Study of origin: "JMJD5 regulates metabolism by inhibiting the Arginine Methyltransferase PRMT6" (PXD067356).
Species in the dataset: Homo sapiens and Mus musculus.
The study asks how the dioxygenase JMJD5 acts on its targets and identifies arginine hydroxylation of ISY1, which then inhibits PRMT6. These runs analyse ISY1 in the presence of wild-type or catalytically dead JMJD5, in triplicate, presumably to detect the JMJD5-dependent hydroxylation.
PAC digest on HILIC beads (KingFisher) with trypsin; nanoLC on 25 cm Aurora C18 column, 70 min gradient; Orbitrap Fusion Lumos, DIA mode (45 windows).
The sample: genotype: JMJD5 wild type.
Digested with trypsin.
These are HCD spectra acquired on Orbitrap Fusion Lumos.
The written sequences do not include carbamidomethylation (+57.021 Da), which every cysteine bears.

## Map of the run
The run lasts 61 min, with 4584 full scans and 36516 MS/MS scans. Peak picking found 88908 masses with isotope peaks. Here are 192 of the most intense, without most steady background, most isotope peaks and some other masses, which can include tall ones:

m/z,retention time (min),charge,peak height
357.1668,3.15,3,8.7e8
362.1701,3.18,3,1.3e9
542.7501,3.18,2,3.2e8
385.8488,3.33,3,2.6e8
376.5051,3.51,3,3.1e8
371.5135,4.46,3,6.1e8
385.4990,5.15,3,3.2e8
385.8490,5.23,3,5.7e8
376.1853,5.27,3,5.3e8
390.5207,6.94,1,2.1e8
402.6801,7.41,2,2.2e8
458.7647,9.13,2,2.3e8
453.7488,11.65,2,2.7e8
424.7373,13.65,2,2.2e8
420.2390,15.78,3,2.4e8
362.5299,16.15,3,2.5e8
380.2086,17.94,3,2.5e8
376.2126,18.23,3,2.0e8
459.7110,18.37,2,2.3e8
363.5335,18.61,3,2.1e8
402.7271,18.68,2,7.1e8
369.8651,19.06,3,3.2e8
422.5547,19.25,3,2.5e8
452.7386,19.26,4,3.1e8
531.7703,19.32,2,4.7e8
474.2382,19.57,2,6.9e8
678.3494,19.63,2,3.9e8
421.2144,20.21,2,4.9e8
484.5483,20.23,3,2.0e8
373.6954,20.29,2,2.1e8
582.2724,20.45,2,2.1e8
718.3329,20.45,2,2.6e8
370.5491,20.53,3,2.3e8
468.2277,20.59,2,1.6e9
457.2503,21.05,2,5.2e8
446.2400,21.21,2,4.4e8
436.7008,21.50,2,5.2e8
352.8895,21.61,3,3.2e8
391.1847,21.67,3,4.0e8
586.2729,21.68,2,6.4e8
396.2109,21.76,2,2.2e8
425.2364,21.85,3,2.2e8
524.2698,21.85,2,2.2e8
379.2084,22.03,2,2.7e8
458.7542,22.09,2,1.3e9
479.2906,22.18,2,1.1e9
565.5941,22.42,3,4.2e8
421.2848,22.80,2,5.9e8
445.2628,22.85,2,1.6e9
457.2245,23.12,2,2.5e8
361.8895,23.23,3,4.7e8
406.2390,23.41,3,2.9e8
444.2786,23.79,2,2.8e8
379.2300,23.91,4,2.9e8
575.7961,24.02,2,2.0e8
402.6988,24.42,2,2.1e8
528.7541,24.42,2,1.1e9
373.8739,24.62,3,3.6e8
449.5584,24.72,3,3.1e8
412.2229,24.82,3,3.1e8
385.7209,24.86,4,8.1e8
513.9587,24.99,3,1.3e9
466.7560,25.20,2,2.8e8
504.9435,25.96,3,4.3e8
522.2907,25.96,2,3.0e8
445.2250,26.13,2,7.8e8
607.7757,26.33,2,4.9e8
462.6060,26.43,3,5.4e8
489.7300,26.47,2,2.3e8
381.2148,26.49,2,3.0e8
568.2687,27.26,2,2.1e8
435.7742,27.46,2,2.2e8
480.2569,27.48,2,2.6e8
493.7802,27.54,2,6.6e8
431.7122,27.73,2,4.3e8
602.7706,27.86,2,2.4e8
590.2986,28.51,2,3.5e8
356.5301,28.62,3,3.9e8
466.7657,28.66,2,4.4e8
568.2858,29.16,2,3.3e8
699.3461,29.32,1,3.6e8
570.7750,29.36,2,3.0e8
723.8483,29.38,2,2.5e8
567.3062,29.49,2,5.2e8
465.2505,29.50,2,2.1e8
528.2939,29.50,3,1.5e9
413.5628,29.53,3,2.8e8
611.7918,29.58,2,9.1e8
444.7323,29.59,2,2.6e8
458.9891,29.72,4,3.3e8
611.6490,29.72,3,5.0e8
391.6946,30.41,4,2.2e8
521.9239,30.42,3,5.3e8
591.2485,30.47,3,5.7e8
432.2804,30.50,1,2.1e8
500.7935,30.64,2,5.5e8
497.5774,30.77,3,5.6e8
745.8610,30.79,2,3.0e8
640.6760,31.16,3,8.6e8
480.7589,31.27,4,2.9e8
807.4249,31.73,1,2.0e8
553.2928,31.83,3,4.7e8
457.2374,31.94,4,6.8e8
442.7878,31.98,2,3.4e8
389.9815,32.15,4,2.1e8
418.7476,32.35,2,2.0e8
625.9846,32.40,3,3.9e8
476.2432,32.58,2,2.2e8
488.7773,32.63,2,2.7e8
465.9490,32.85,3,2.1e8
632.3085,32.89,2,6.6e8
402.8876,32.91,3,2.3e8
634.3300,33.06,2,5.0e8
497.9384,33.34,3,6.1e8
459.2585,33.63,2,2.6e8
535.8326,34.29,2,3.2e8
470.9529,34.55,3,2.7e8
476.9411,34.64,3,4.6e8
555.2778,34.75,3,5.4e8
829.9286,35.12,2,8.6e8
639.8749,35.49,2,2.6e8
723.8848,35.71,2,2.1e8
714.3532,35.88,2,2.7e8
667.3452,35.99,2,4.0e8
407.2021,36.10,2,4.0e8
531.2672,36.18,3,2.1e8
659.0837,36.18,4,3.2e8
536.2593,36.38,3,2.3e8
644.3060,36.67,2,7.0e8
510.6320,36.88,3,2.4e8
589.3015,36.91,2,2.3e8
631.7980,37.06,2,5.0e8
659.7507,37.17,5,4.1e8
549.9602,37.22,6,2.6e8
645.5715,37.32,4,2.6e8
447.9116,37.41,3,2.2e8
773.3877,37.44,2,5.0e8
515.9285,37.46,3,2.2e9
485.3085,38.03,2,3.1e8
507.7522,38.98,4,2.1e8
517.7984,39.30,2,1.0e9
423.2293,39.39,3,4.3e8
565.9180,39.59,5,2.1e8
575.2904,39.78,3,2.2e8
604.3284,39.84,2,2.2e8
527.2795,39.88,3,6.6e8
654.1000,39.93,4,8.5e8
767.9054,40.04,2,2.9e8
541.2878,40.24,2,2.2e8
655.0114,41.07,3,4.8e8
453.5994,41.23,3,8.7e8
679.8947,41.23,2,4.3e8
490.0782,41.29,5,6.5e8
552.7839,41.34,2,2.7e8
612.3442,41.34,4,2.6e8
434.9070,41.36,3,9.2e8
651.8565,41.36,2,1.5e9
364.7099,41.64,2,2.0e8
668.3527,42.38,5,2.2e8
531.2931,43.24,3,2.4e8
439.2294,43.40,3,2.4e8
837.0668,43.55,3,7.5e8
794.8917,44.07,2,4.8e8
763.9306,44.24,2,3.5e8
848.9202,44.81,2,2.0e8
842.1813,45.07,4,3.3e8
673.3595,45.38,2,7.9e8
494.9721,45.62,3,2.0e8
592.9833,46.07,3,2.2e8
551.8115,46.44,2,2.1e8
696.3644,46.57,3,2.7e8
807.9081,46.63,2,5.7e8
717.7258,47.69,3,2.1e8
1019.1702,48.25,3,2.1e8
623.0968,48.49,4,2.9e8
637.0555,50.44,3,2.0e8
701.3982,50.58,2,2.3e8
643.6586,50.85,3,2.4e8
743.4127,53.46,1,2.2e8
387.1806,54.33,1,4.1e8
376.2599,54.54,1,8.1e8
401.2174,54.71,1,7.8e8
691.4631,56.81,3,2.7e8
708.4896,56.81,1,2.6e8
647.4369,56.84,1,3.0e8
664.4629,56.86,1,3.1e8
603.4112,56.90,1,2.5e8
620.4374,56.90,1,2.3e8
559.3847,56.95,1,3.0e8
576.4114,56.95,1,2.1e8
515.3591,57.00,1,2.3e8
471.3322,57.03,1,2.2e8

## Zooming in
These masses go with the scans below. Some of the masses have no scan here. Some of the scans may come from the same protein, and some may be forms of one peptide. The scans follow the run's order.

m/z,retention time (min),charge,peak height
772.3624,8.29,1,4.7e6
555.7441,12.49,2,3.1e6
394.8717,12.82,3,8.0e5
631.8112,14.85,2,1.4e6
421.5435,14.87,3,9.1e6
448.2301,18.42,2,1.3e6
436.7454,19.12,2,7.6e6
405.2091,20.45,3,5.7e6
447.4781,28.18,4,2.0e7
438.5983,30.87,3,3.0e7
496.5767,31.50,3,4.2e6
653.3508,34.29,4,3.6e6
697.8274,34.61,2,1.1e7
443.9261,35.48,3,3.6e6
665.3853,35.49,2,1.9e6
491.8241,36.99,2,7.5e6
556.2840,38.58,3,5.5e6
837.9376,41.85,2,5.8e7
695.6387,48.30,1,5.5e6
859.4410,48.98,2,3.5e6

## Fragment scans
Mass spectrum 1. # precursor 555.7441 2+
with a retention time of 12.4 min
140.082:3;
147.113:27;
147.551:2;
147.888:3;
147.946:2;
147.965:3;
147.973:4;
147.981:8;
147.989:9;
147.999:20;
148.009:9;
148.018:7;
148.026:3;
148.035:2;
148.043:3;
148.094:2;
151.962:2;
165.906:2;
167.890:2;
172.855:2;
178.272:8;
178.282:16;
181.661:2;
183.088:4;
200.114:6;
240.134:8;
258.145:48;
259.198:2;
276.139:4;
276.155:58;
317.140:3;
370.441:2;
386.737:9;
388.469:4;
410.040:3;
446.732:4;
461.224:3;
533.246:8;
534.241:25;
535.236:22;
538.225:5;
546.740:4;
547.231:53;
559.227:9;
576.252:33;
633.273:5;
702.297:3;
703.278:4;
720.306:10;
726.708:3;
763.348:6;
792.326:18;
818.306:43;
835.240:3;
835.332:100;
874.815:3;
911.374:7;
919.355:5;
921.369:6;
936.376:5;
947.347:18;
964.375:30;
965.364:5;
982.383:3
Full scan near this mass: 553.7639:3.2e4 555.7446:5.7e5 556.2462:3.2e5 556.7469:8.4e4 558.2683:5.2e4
Matched peaks: 835.332: b7, 276.155: y2, 547.231: parent-NH3++, 258.145: y2-H2O, 818.306: b7-NH3, 576.252: b4, 964.375: b8, 147.113: y1, 535.236: y5, 947.347: b8-NH3, 720.306: b6, 559.227: b4-NH3, 911.374: y8, 200.114: b1, 633.273: b5, 936.376: a8, 546.740: parent-H2O++, 703.278: b6-NH3, 317.140: b5++, 702.297: b6-H2O, 461.224: b3
Match: (+43.01)-RFNDGSDEK (fairly high)

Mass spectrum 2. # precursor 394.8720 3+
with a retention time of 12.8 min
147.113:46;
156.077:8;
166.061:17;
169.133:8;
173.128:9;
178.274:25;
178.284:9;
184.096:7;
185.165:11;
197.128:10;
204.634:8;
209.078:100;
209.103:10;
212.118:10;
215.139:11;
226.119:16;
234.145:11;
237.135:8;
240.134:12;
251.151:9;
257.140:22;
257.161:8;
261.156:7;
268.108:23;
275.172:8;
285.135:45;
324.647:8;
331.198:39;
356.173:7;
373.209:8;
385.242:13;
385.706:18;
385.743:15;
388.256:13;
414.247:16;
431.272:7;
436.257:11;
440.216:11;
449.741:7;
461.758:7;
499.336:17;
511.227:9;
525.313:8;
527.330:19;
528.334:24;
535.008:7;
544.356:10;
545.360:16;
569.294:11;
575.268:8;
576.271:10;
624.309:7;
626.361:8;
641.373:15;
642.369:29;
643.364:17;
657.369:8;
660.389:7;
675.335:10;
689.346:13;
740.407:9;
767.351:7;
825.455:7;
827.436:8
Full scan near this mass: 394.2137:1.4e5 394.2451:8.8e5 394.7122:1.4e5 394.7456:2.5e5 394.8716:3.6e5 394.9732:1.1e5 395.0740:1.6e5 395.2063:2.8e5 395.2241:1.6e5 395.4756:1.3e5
Matched peaks: 147.113: y1, 285.135: b2, 257.140: a2, 388.256: y3, 740.407: y6, 626.361: y5, 827.436: y7, 275.172: y2, 257.161: y2-H2O, 525.313: y4, 449.741: y8++, 356.173: b3
Match: FHASNTHLQK (high)

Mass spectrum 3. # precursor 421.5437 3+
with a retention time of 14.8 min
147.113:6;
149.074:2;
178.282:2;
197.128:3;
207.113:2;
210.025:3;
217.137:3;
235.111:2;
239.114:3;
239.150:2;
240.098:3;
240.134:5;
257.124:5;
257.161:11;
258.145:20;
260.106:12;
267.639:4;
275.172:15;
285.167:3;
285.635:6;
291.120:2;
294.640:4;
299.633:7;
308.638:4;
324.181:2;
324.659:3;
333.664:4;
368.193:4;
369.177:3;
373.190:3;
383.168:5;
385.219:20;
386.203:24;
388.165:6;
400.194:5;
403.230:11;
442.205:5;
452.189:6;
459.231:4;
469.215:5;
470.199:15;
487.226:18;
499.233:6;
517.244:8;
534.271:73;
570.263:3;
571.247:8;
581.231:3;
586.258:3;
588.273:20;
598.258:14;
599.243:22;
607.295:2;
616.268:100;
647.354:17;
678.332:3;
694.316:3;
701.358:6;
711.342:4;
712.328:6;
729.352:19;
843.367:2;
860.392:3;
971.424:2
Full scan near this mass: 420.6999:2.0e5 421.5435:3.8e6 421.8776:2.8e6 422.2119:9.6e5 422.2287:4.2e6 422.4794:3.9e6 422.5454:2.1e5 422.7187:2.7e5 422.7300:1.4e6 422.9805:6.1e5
Matched peaks: 616.268: b5, 534.271: y4, 386.203: y3-NH3, 599.243: b5-NH3, 588.273: a5, 385.219: y3-H2O, 258.145: y2-NH3, 729.352: b6, 487.226: b4, 647.354: y5, 275.172: y2, 470.199: b4-NH3, 598.258: b5-H2O, 260.106: internal MQ, 403.230: y3, 257.161: y2-H2O, 517.244: y4-NH3, 299.633: b5-H2O++, 147.113: y1, 388.165: internal MQQ, 701.358: a6, 712.328: b6-NH3, 383.168: b3-NH3, 257.124: internal QQ, 469.215: b4-H2O, 400.194: b3, 459.231: a4, 267.639: y4++, 308.638: b5++, 711.342: b6-H2O, 285.167: b2, 860.392: b7, 373.190: internal IMQ, 235.111: b4-H2O++, 971.424: b8-NH3, 843.367: b7-NH3, 324.181: y5++
Match: QRDSEIMQQK (high)

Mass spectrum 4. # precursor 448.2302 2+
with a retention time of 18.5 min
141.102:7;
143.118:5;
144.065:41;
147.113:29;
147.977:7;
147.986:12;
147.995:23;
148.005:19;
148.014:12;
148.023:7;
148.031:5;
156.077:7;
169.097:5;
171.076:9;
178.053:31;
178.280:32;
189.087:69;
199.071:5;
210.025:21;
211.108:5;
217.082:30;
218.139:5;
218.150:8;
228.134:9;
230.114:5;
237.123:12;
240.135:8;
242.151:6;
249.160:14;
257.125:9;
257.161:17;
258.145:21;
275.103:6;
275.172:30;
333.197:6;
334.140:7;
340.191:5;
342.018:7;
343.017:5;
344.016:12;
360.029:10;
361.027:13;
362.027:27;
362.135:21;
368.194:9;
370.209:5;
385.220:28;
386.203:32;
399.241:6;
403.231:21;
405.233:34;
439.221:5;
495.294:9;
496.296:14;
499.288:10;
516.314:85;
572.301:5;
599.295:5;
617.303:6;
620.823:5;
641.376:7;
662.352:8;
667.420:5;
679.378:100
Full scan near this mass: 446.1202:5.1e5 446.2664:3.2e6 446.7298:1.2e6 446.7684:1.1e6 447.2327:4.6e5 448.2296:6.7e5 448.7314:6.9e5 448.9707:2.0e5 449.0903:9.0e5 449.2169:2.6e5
Matched peaks: 679.378: y5, 516.314: y4, 189.087: a2, 386.203: y3-NH3, 275.172: y2, 217.082: b2, 147.113: y1, 385.220: y3-H2O, 258.145: y2-NH3, 403.231: y3, 362.135: b3-H2O, 257.161: y2-H2O, 499.288: y4-NH3, 257.125: internal QQ, 662.352: y5-NH3, 242.151: internal LQ, 199.071: b2-H2O, 340.191: y5++, 370.209: internal LQQ, 439.221: parent-H2O++
Match: DTYLQQK (high)

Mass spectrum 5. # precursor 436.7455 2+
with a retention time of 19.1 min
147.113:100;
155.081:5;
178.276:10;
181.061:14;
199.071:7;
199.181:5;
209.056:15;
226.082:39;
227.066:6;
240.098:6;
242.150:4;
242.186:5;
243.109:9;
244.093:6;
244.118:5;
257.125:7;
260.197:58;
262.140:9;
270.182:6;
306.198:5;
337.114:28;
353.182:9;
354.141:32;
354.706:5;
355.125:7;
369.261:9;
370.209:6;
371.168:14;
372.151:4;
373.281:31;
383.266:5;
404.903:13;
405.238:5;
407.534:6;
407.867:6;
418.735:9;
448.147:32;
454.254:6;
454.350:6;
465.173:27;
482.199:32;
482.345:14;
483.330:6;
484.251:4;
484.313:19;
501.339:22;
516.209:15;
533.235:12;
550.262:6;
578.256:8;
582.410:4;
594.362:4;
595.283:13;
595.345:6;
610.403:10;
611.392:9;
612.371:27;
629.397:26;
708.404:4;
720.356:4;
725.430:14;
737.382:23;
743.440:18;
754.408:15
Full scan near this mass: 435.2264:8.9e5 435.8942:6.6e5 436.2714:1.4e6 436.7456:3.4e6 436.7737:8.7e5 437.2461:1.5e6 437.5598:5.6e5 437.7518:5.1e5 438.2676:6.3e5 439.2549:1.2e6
Matched peaks: 147.113: y1, 260.197: y2, 226.082: b2-H2O, 354.141: b3-H2O, 482.199: b4-H2O, 373.281: y3, 612.371: y5-NH3, 629.397: y5, 501.339: y4, 484.313: y4-NH3, 743.440: y6, 371.168: internal NQQ, 595.283: b5-H2O, 243.109: internal NQ, 257.125: internal QQ, 355.125: b3-NH3, 244.093: b2, 227.066: b2-NH3, 483.330: y4-H2O, 370.209: internal QQL, 242.186: y2-H2O, 372.151: b3, 484.251: internal NQQL, 242.150: internal QL
Match: ENQQLIK (high)
Probable co-eluting peptide: RLVIQDK [z=2] - 262.140: y2, 369.261: b3, 482.345: b4, 610.403: b5, 725.430: b6

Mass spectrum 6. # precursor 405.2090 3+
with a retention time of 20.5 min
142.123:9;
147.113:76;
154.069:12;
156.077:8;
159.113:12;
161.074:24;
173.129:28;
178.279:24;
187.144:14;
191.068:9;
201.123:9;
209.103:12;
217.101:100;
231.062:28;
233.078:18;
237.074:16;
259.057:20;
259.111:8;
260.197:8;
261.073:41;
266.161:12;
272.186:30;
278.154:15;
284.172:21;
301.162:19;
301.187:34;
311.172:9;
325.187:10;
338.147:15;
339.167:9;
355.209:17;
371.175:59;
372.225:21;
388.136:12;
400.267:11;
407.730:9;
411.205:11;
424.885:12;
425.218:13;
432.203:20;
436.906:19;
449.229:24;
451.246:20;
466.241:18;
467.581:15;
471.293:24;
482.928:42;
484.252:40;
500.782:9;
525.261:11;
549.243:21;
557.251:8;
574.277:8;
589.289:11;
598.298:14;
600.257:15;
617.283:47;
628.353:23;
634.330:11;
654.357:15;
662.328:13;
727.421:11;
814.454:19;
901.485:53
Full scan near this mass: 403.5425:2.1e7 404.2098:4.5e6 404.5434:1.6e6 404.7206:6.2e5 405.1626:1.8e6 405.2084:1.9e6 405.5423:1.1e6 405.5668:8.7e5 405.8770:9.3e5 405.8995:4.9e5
Matched peaks: 147.113: y1, 617.283: b5, 484.252: y4, 284.172: y2, 432.203: b3, 301.162: b2, 466.241: y4-H2O, 355.209: y3, 600.257: b5-NH3, 338.147: internal EAH, 654.357: y6, 266.161: y2-H2O, 589.289: a5
Match: (+43.01)-TRMQGLEAHK (medium)

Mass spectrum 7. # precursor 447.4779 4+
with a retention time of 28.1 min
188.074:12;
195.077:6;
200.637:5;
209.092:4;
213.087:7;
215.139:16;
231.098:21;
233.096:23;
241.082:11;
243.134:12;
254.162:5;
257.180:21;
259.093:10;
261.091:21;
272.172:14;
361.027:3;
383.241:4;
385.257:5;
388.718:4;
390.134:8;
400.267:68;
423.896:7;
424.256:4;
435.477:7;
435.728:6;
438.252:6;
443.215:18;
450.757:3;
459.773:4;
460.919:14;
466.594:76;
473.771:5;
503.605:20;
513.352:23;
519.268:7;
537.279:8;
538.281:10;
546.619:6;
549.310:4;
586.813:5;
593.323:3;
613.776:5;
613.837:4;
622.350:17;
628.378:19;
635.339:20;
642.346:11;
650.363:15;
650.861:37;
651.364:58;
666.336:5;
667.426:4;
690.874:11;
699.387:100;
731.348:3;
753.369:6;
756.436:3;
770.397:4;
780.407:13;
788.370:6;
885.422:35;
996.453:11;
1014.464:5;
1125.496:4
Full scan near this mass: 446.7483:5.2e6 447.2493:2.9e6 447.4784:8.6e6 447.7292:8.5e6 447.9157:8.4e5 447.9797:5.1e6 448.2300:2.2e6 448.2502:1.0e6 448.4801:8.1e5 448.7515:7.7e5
Matched peaks: 699.387: y12++, 466.594: y12+++, 400.267: y3, 651.364: y11++ isotope, 650.861: y11++, 233.096: a2, 513.352: y4, 231.098: internal EE-CO, 257.180: y4++, 261.091: b2, 628.378: y5, 622.350: y10++, 241.082: internal EE-H2O, 690.874: y12-NH3++, 642.346: y11-NH3++, 259.093: internal EE, 390.134: b3, 519.268: internal RFSQ, 254.162: internal PR, 200.637: y3++, 383.241: y3-NH3, 613.837: y10-NH3++, 756.436: y6, 731.348: internal PRFSQD
Match: MEEPGPRFSQDLPRK (high)

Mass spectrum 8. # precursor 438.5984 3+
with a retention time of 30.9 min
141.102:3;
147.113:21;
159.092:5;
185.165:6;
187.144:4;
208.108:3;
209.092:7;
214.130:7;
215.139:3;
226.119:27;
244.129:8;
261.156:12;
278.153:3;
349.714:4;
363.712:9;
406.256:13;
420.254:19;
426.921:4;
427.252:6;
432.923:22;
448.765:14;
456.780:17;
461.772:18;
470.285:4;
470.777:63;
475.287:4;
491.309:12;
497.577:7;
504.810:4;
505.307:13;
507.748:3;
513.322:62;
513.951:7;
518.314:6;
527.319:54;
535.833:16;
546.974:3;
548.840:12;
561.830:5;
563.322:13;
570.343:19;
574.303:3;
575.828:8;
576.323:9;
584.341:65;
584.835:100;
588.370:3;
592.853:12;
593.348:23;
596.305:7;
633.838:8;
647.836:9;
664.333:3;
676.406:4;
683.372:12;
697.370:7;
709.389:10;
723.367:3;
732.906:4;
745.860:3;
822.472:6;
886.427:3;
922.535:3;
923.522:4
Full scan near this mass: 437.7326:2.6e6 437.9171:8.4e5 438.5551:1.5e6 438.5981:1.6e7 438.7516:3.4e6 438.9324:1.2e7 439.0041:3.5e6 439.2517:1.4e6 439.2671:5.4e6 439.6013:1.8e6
Matched peaks: 584.341: b10++, 470.777: b8++, 513.322: y8-H2O++, 527.319: b9++, 432.923: parent-NH3+++, 147.113: y1, 570.343: y10-H2O++, 420.254: b7++, 461.772: b8-H2O++, 261.156: y2, 709.389: b6-NH3, 363.712: b6++, 244.129: y2-NH3, 575.828: b10-NH3++, 596.305: b5-NH3, 214.130: b2, 518.314: b9-H2O++, 822.472: b7-NH3, 427.252: b4, 159.092: Imm-W, 187.144: internal IT-CO, 475.287: y4, 923.522: b8-NH3, 588.370: y5, 215.139: internal IT, 922.535: b8-H2O
Match: RGGRWLITLNK (high)

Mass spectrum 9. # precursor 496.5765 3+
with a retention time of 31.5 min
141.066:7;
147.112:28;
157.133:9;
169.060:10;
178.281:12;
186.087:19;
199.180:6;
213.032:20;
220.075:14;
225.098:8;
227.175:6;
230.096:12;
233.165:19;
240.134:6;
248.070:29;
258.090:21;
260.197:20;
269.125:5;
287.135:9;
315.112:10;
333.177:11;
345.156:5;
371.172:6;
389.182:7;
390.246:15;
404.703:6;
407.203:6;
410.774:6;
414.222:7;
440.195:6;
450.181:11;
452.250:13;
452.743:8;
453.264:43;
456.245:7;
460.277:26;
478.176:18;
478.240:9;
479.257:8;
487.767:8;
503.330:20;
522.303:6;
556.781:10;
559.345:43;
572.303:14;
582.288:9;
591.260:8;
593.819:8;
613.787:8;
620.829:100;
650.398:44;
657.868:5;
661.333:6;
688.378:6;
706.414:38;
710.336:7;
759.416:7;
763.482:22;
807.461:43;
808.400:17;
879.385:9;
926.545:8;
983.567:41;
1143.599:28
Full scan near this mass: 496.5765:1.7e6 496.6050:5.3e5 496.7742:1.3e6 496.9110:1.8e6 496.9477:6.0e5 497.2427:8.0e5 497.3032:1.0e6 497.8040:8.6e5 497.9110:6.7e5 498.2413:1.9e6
Matched peaks: 620.829: y10++, 650.398: y5, 983.567: y8, 248.070: b2, 1143.599: y9, 147.112: y1, 763.482: y6, 503.330: y4, 478.176: internal PCGY, 390.246: y3, 572.303: y9++, 220.075: a2, 315.112: internal PCG, 926.545: y7, 591.260: internal PCGYI, 414.222: y10+++
Match: SCPCGYIFISRK (high)
Probable co-eluting peptide: ANTFVAELK [z=2] - 186.087: b2, 260.197: y2, 287.135: b3, 460.277: y4, 559.345: y5, 706.414: y6, 807.461: y7

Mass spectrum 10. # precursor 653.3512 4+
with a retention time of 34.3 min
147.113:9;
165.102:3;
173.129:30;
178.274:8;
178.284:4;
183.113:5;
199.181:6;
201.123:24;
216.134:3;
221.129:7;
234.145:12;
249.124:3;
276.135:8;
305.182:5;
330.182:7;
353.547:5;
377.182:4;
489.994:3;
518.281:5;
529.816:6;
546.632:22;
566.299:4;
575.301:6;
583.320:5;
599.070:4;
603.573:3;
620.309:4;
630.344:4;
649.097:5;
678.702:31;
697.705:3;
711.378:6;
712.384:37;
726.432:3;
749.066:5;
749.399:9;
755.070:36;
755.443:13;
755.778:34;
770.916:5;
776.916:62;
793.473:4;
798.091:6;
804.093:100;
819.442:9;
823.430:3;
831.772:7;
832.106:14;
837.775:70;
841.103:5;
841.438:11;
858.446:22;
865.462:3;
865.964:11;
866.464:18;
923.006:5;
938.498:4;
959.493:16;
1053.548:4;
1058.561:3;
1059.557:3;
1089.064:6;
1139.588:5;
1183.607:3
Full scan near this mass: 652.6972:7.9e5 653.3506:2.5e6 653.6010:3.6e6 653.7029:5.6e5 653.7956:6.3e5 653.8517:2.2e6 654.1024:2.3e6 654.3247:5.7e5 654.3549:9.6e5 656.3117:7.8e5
Matched peaks: 804.093: y21+++, 837.775: y22+++, 776.916: y14++, 712.384: y19+++, 755.070: y20+++, 678.702: y18+++, 173.129: a2, 201.123: b2, 234.145: y2, 147.113: y1, 276.135: internal FQ, 330.182: b3-H2O, 221.129: internal TF-CO, 649.097: parent-NH3++++, 518.281: y14+++, 305.182: y3, 183.113: b2-H2O, 377.182: internal TFQ, 620.309: y6, 1059.557: y19-NH3++, 249.124: internal TF, 216.134: y2-H2O, 1058.561: b9
Match: VTFQTPLRDPQTHRILSPSMASK (fairly high)

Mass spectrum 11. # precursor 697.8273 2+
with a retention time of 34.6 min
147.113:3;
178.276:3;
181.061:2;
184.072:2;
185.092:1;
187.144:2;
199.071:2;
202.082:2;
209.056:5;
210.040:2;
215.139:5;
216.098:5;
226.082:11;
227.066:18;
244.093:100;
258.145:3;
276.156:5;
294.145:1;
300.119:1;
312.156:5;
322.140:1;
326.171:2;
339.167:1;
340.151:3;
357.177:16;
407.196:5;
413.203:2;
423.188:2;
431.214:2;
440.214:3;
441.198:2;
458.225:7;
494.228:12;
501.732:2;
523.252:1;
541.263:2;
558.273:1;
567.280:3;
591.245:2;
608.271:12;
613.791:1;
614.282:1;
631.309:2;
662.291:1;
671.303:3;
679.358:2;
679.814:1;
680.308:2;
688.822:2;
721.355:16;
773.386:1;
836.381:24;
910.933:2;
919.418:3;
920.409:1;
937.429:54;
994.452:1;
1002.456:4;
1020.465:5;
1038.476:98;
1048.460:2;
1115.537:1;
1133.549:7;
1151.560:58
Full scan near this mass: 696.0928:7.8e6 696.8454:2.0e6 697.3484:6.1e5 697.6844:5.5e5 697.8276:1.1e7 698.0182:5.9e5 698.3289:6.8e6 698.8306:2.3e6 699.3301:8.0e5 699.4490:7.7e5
Matched peaks: 244.093: b2, 1038.476: y9, 1151.560: y10, 937.429: y8, 836.381: y7, 227.066: b2-NH3, 721.355: y6, 357.177: b3, 494.228: y4, 608.271: y5, 226.082: b2-H2O, 1133.549: y10-H2O, 458.225: b4, 216.098: a2, 215.139: internal LT, 1020.465: y9-H2O, 276.156: y2, 407.196: y3, 440.214: b4-H2O, 147.113: y1, 258.145: y2-H2O, 340.151: b3-NH3, 567.280: y10-H2O++, 919.418: y8-H2O, 688.822: parent-H2O++, 441.198: b4-NH3, 541.263: b5-H2O, 184.072: internal NS-H2O, 431.214: internal LTTD, 202.082: internal NS, 591.245: y5-NH3, 187.144: internal LT-CO, 631.309: y11-H2O++, 920.409: y8-NH3, 339.167: b3-H2O
Match: DQLTTDLNSMEK (high)

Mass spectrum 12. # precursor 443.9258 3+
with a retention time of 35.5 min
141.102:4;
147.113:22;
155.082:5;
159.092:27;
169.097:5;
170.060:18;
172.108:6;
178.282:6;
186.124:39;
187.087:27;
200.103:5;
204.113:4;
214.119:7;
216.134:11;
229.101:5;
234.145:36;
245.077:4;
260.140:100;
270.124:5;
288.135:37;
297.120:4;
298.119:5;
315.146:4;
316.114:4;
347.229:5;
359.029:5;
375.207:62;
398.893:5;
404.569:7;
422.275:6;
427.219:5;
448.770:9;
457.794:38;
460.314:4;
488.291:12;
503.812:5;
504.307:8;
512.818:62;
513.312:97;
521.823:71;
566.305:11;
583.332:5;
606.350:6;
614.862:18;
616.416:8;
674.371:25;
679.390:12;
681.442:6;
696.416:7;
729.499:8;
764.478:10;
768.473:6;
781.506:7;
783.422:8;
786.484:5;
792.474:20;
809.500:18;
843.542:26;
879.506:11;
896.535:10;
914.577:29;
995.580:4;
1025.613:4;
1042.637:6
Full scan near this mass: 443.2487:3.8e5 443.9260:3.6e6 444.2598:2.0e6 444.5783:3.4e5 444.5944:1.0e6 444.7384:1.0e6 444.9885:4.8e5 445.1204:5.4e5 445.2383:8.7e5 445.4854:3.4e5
Matched peaks: 260.140: a2, 513.312: y9-NH3++, 521.823: y9++, 512.818: y9-H2O++, 457.794: y8++, 288.135: b2, 234.145: y2, 914.577: y8, 159.092: Imm-W, 843.542: y7, 147.113: y1, 614.862: y10++, 216.134: y2-H2O, 729.499: y6, 616.416: y5, 606.350: y10-NH3++, 1042.637: y9, 172.108: internal QA-CO, 422.275: y7++, 347.229: y3, 270.124: b2-H2O, 427.219: b7-NH3++, 200.103: internal QA, 583.332: b10-H2O++, 315.146: internal WQ, 1025.613: y9-NH3, 460.314: y4
Match: TWQANLRLISK (high)

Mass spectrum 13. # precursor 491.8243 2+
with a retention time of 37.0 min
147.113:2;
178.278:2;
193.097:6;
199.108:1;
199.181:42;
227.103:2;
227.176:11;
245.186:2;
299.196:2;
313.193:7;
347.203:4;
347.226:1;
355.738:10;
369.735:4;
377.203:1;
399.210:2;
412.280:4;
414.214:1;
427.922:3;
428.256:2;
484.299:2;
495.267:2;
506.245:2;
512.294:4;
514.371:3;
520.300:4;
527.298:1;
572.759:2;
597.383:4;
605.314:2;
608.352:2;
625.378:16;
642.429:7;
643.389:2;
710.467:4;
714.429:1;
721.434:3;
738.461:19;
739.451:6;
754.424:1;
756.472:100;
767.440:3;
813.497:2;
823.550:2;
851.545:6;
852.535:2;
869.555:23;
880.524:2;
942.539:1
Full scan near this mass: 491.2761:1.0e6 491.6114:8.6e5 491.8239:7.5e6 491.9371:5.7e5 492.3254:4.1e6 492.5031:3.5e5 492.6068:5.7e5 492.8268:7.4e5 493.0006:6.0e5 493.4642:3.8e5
Matched peaks: 756.472: y6, 199.181: a2, 869.555: y7, 738.461: b6, 625.378: b5, 227.176: b2, 313.193: b5++, 642.429: y5, 739.451: y6-NH3, 851.545: b7, 512.294: internal INQR, 597.383: a5, 710.467: a6, 369.735: b6++, 514.371: y4, 721.434: b6-NH3, 245.186: y2, 852.535: y7-NH3, 399.210: internal NQR, 823.550: a7, 608.352: b5-NH3
Match: IINQRLIL (high)

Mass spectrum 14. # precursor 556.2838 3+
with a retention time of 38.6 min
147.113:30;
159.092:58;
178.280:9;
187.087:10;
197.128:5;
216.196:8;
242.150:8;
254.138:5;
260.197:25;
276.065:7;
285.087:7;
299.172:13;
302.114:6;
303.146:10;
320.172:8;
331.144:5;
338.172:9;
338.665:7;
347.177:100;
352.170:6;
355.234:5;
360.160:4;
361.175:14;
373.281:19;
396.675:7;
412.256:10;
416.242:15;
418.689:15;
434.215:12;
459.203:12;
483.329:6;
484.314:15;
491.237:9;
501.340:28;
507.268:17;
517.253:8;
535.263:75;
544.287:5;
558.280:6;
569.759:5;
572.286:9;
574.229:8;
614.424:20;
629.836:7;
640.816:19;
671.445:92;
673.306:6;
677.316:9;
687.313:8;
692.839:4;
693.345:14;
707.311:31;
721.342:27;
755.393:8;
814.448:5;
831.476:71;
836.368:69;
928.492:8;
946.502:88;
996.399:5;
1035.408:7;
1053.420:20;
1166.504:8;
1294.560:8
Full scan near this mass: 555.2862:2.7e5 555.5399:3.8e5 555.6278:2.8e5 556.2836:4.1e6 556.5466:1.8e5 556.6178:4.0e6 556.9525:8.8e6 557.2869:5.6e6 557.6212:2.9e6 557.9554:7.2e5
Matched peaks: 671.445: y6, 946.502: y8, 535.263: b4, 831.476: y7, 836.368: b6, 159.092: Imm-W, 147.113: y1, 501.340: y4, 721.342: b5, 260.197: y2, 1053.420: b8, 614.424: y5, 373.281: y3, 507.268: a4, 418.689: b6++, 416.242: y7++, 484.314: y4-NH3, 693.345: a5, 361.175: b5++, 299.172: internal GLQ, 434.215: b3, 459.203: internal CGLQ, 303.146: b2-NH3, 412.256: internal GLQI, 928.492: y8-H2O, 242.150: internal LQ, 320.172: b2, 1294.560: b10, 517.253: b4-H2O, 1166.504: b9, 1035.408: b8-H2O, 276.065: internal DC, 352.170: b5-H2O++, 483.329: y4-H2O, 558.280: y9-NH3++, 302.114: internal WD, 331.144: internal CGL, 814.448: y7-NH3, 355.234: internal LQI, 996.399: b7
Match: YRNTWDCGLQILK (high)

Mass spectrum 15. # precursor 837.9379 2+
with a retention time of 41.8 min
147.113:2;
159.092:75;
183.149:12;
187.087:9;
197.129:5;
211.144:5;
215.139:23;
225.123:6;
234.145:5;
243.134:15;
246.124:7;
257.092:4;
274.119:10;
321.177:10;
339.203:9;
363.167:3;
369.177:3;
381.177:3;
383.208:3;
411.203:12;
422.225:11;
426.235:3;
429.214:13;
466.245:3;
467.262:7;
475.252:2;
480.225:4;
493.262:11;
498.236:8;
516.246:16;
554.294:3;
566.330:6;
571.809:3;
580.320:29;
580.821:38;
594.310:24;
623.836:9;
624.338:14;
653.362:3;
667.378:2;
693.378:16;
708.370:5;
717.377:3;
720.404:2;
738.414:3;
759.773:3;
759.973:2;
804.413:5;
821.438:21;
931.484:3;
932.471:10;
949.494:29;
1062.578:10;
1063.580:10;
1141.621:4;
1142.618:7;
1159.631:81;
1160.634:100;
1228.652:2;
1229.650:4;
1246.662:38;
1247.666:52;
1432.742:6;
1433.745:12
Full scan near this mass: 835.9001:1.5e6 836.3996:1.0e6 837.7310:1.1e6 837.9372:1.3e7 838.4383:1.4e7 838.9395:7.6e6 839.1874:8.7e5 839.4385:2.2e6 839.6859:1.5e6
Matched peaks: 1160.634: y11 isotope, 1159.631: y11, 159.092: Imm-W, 1247.666: y12 isotope, 580.821: y11++ isotope, 1246.662: y12, 580.320: y11++, 949.494: y9, 594.310: y6, 215.139: a2, 821.438: y8, 516.246: b4, 693.378: y7, 243.134: b2, 624.338: y12++ isotope, 429.214: b3, 183.149: internal PI-CO, 411.203: b3-H2O, 422.225: y4, 493.262: y5, 1063.580: y10 isotope, 321.177: y3, 932.471: y9-NH3, 1062.578: y10, 274.119: internal WS, 623.836: y12++, 339.203: internal PIQ, 498.236: b4-H2O, 467.262: internal PIQQ, 246.124: internal WS-CO, 566.330: internal PIQQV, 225.123: b2-H2O, 1432.742: y13, 234.145: y2, 708.370: b6-H2O, 804.413: y8-NH3, 211.144: internal PI, 1141.621: y11-H2O, 571.809: y11-NH3++, 931.484: y9-H2O, 426.235: internal SPIQ, 466.245: y9-H2O++, 667.378: internal PIQQVT, 147.113: y1, 1228.652: y12-H2O, 475.252: y9++
Match: ELWSPIQQVTATSSK (high)

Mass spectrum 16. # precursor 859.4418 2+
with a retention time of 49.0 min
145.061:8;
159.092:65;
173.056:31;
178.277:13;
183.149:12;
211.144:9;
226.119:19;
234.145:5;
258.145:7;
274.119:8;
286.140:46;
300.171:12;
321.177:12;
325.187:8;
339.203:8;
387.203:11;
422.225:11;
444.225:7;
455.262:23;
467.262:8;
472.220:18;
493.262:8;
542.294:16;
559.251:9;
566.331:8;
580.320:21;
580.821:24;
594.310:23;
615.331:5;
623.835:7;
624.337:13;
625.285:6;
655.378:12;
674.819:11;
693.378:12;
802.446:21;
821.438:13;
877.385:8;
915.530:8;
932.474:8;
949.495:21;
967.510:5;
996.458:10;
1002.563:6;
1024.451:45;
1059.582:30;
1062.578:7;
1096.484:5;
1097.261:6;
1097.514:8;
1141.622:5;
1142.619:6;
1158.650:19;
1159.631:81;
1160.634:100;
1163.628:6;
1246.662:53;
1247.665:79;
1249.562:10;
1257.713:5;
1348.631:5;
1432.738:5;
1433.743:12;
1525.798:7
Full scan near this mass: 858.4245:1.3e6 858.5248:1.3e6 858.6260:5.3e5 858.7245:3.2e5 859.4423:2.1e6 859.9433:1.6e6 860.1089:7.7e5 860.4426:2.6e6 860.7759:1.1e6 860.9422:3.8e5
Against scan 15, the neutral mass is about 43.01 Da heavier. Shared peaks include that scan's y8, y9, y10, y11, y11++, y12, y12++ and y13. Shifted by that mass: that scan's b2 to 286.140, b3 to 472.220, b4 to 559.251.
Matched peaks: 1160.634: y11 isotope, 1159.631: y11, 1247.665: y12 isotope, 159.092: Imm-W, 1246.662: y12, 286.140: b2, 173.056: b1, 580.821: y11++ isotope, 594.310: y6, 949.495: y9, 580.320: y11++, 472.220: b3, 821.438: y8, 183.149: internal PI-CO, 300.171: internal LW, 321.177: y3, 693.378: y7, 387.203: internal LWS, 422.225: y4, 559.251: b4, 211.144: internal PI, 145.061: a1, 566.331: internal PIQQV, 493.262: y5, 274.119: internal WS, 467.262: internal PIQQ, 339.203: internal PIQ, 932.474: y9-NH3, 623.835: y12++, 1062.578: y10, 258.145: a2, 444.225: a3, 1142.619: y11-H2O isotope, 1432.738: y13, 1141.622: y11-H2O, 234.145: y2
Match: (+43.01)-ELWSPIQQVTATSSK (fairly high)

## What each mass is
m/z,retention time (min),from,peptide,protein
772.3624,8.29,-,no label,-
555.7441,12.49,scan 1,(+43.01)-RFNDGSDEK,ATP5F1A
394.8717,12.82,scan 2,FHASNTHLQK,ATP5F1A
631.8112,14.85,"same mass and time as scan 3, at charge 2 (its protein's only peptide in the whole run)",QRDSEIMQQK,SERF2 (or a close relative) (rests on one peptide)
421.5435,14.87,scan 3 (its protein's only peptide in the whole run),QRDSEIMQQK,SERF2 (or a close relative) (rests on one peptide)
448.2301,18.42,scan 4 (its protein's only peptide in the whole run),DTYLQQK,KATNA1 (rests on one peptide)
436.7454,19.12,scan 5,ENQQLIK,TACC3
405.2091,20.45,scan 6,(+43.01)-TRMQGLEAHK (uncertain),"SLC25A1, if the peptide is right"
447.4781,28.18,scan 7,MEEPGPRFSQDLPRK,MRNIP
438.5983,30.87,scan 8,RGGRWLITLNK,EIF4E
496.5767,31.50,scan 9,SCPCGYIFISRK,C16orf87 (or a close relative)
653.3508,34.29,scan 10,VTFQTPLRDPQTHRILSPSMASK,TACC3
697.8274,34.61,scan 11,DQLTTDLNSMEK,TACC3
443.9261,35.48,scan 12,TWQANLRLISK,EIF4E
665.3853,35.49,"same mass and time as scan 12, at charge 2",TWQANLRLISK,EIF4E
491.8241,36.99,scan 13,IINQRLIL,C16orf87 (or a close relative)
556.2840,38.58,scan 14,YRNTWDCGLQILK,SLC25A1
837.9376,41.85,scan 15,ELWSPIQQVTATSSK,MRNIP
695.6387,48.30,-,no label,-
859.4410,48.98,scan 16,(+43.01)-ELWSPIQQVTATSSK,MRNIP

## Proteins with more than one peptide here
- Scans 1 and 2: 2 peptides of ATP synthase F(1) complex subunit alpha, mitochondrial (ATP5F1A, P25705). These scans cover residues 36-45 and 231-239 of its 553 residues.
- Scans 5, 10 and 11: 3 peptides of Transforming acidic coiled-coil-containing protein 3 (TACC3, Q9Y6A5). These scans cover residues 55-77, 101-107 and 709-720 of its 838 residues.
- Scans 7, 15 and 16: 2 peptides of MRN complex-interacting protein (MRNIP, Q6NTE8). These scans cover residues 135-149 and 214-228 of its 343 residues.
- Scans 8 and 12: 2 peptides of Eukaryotic translation initiation factor 4E (EIF4E, P06730). These scans cover residues 55-65 and 109-119 of its 217 residues.
- Scans 9 and 13: 2 peptides of UPF0547 protein C16orf87 (C16orf87, Q6PH81). These scans cover residues 29-40 and 147-154 of its 154 residues. Each could also come from a close relative.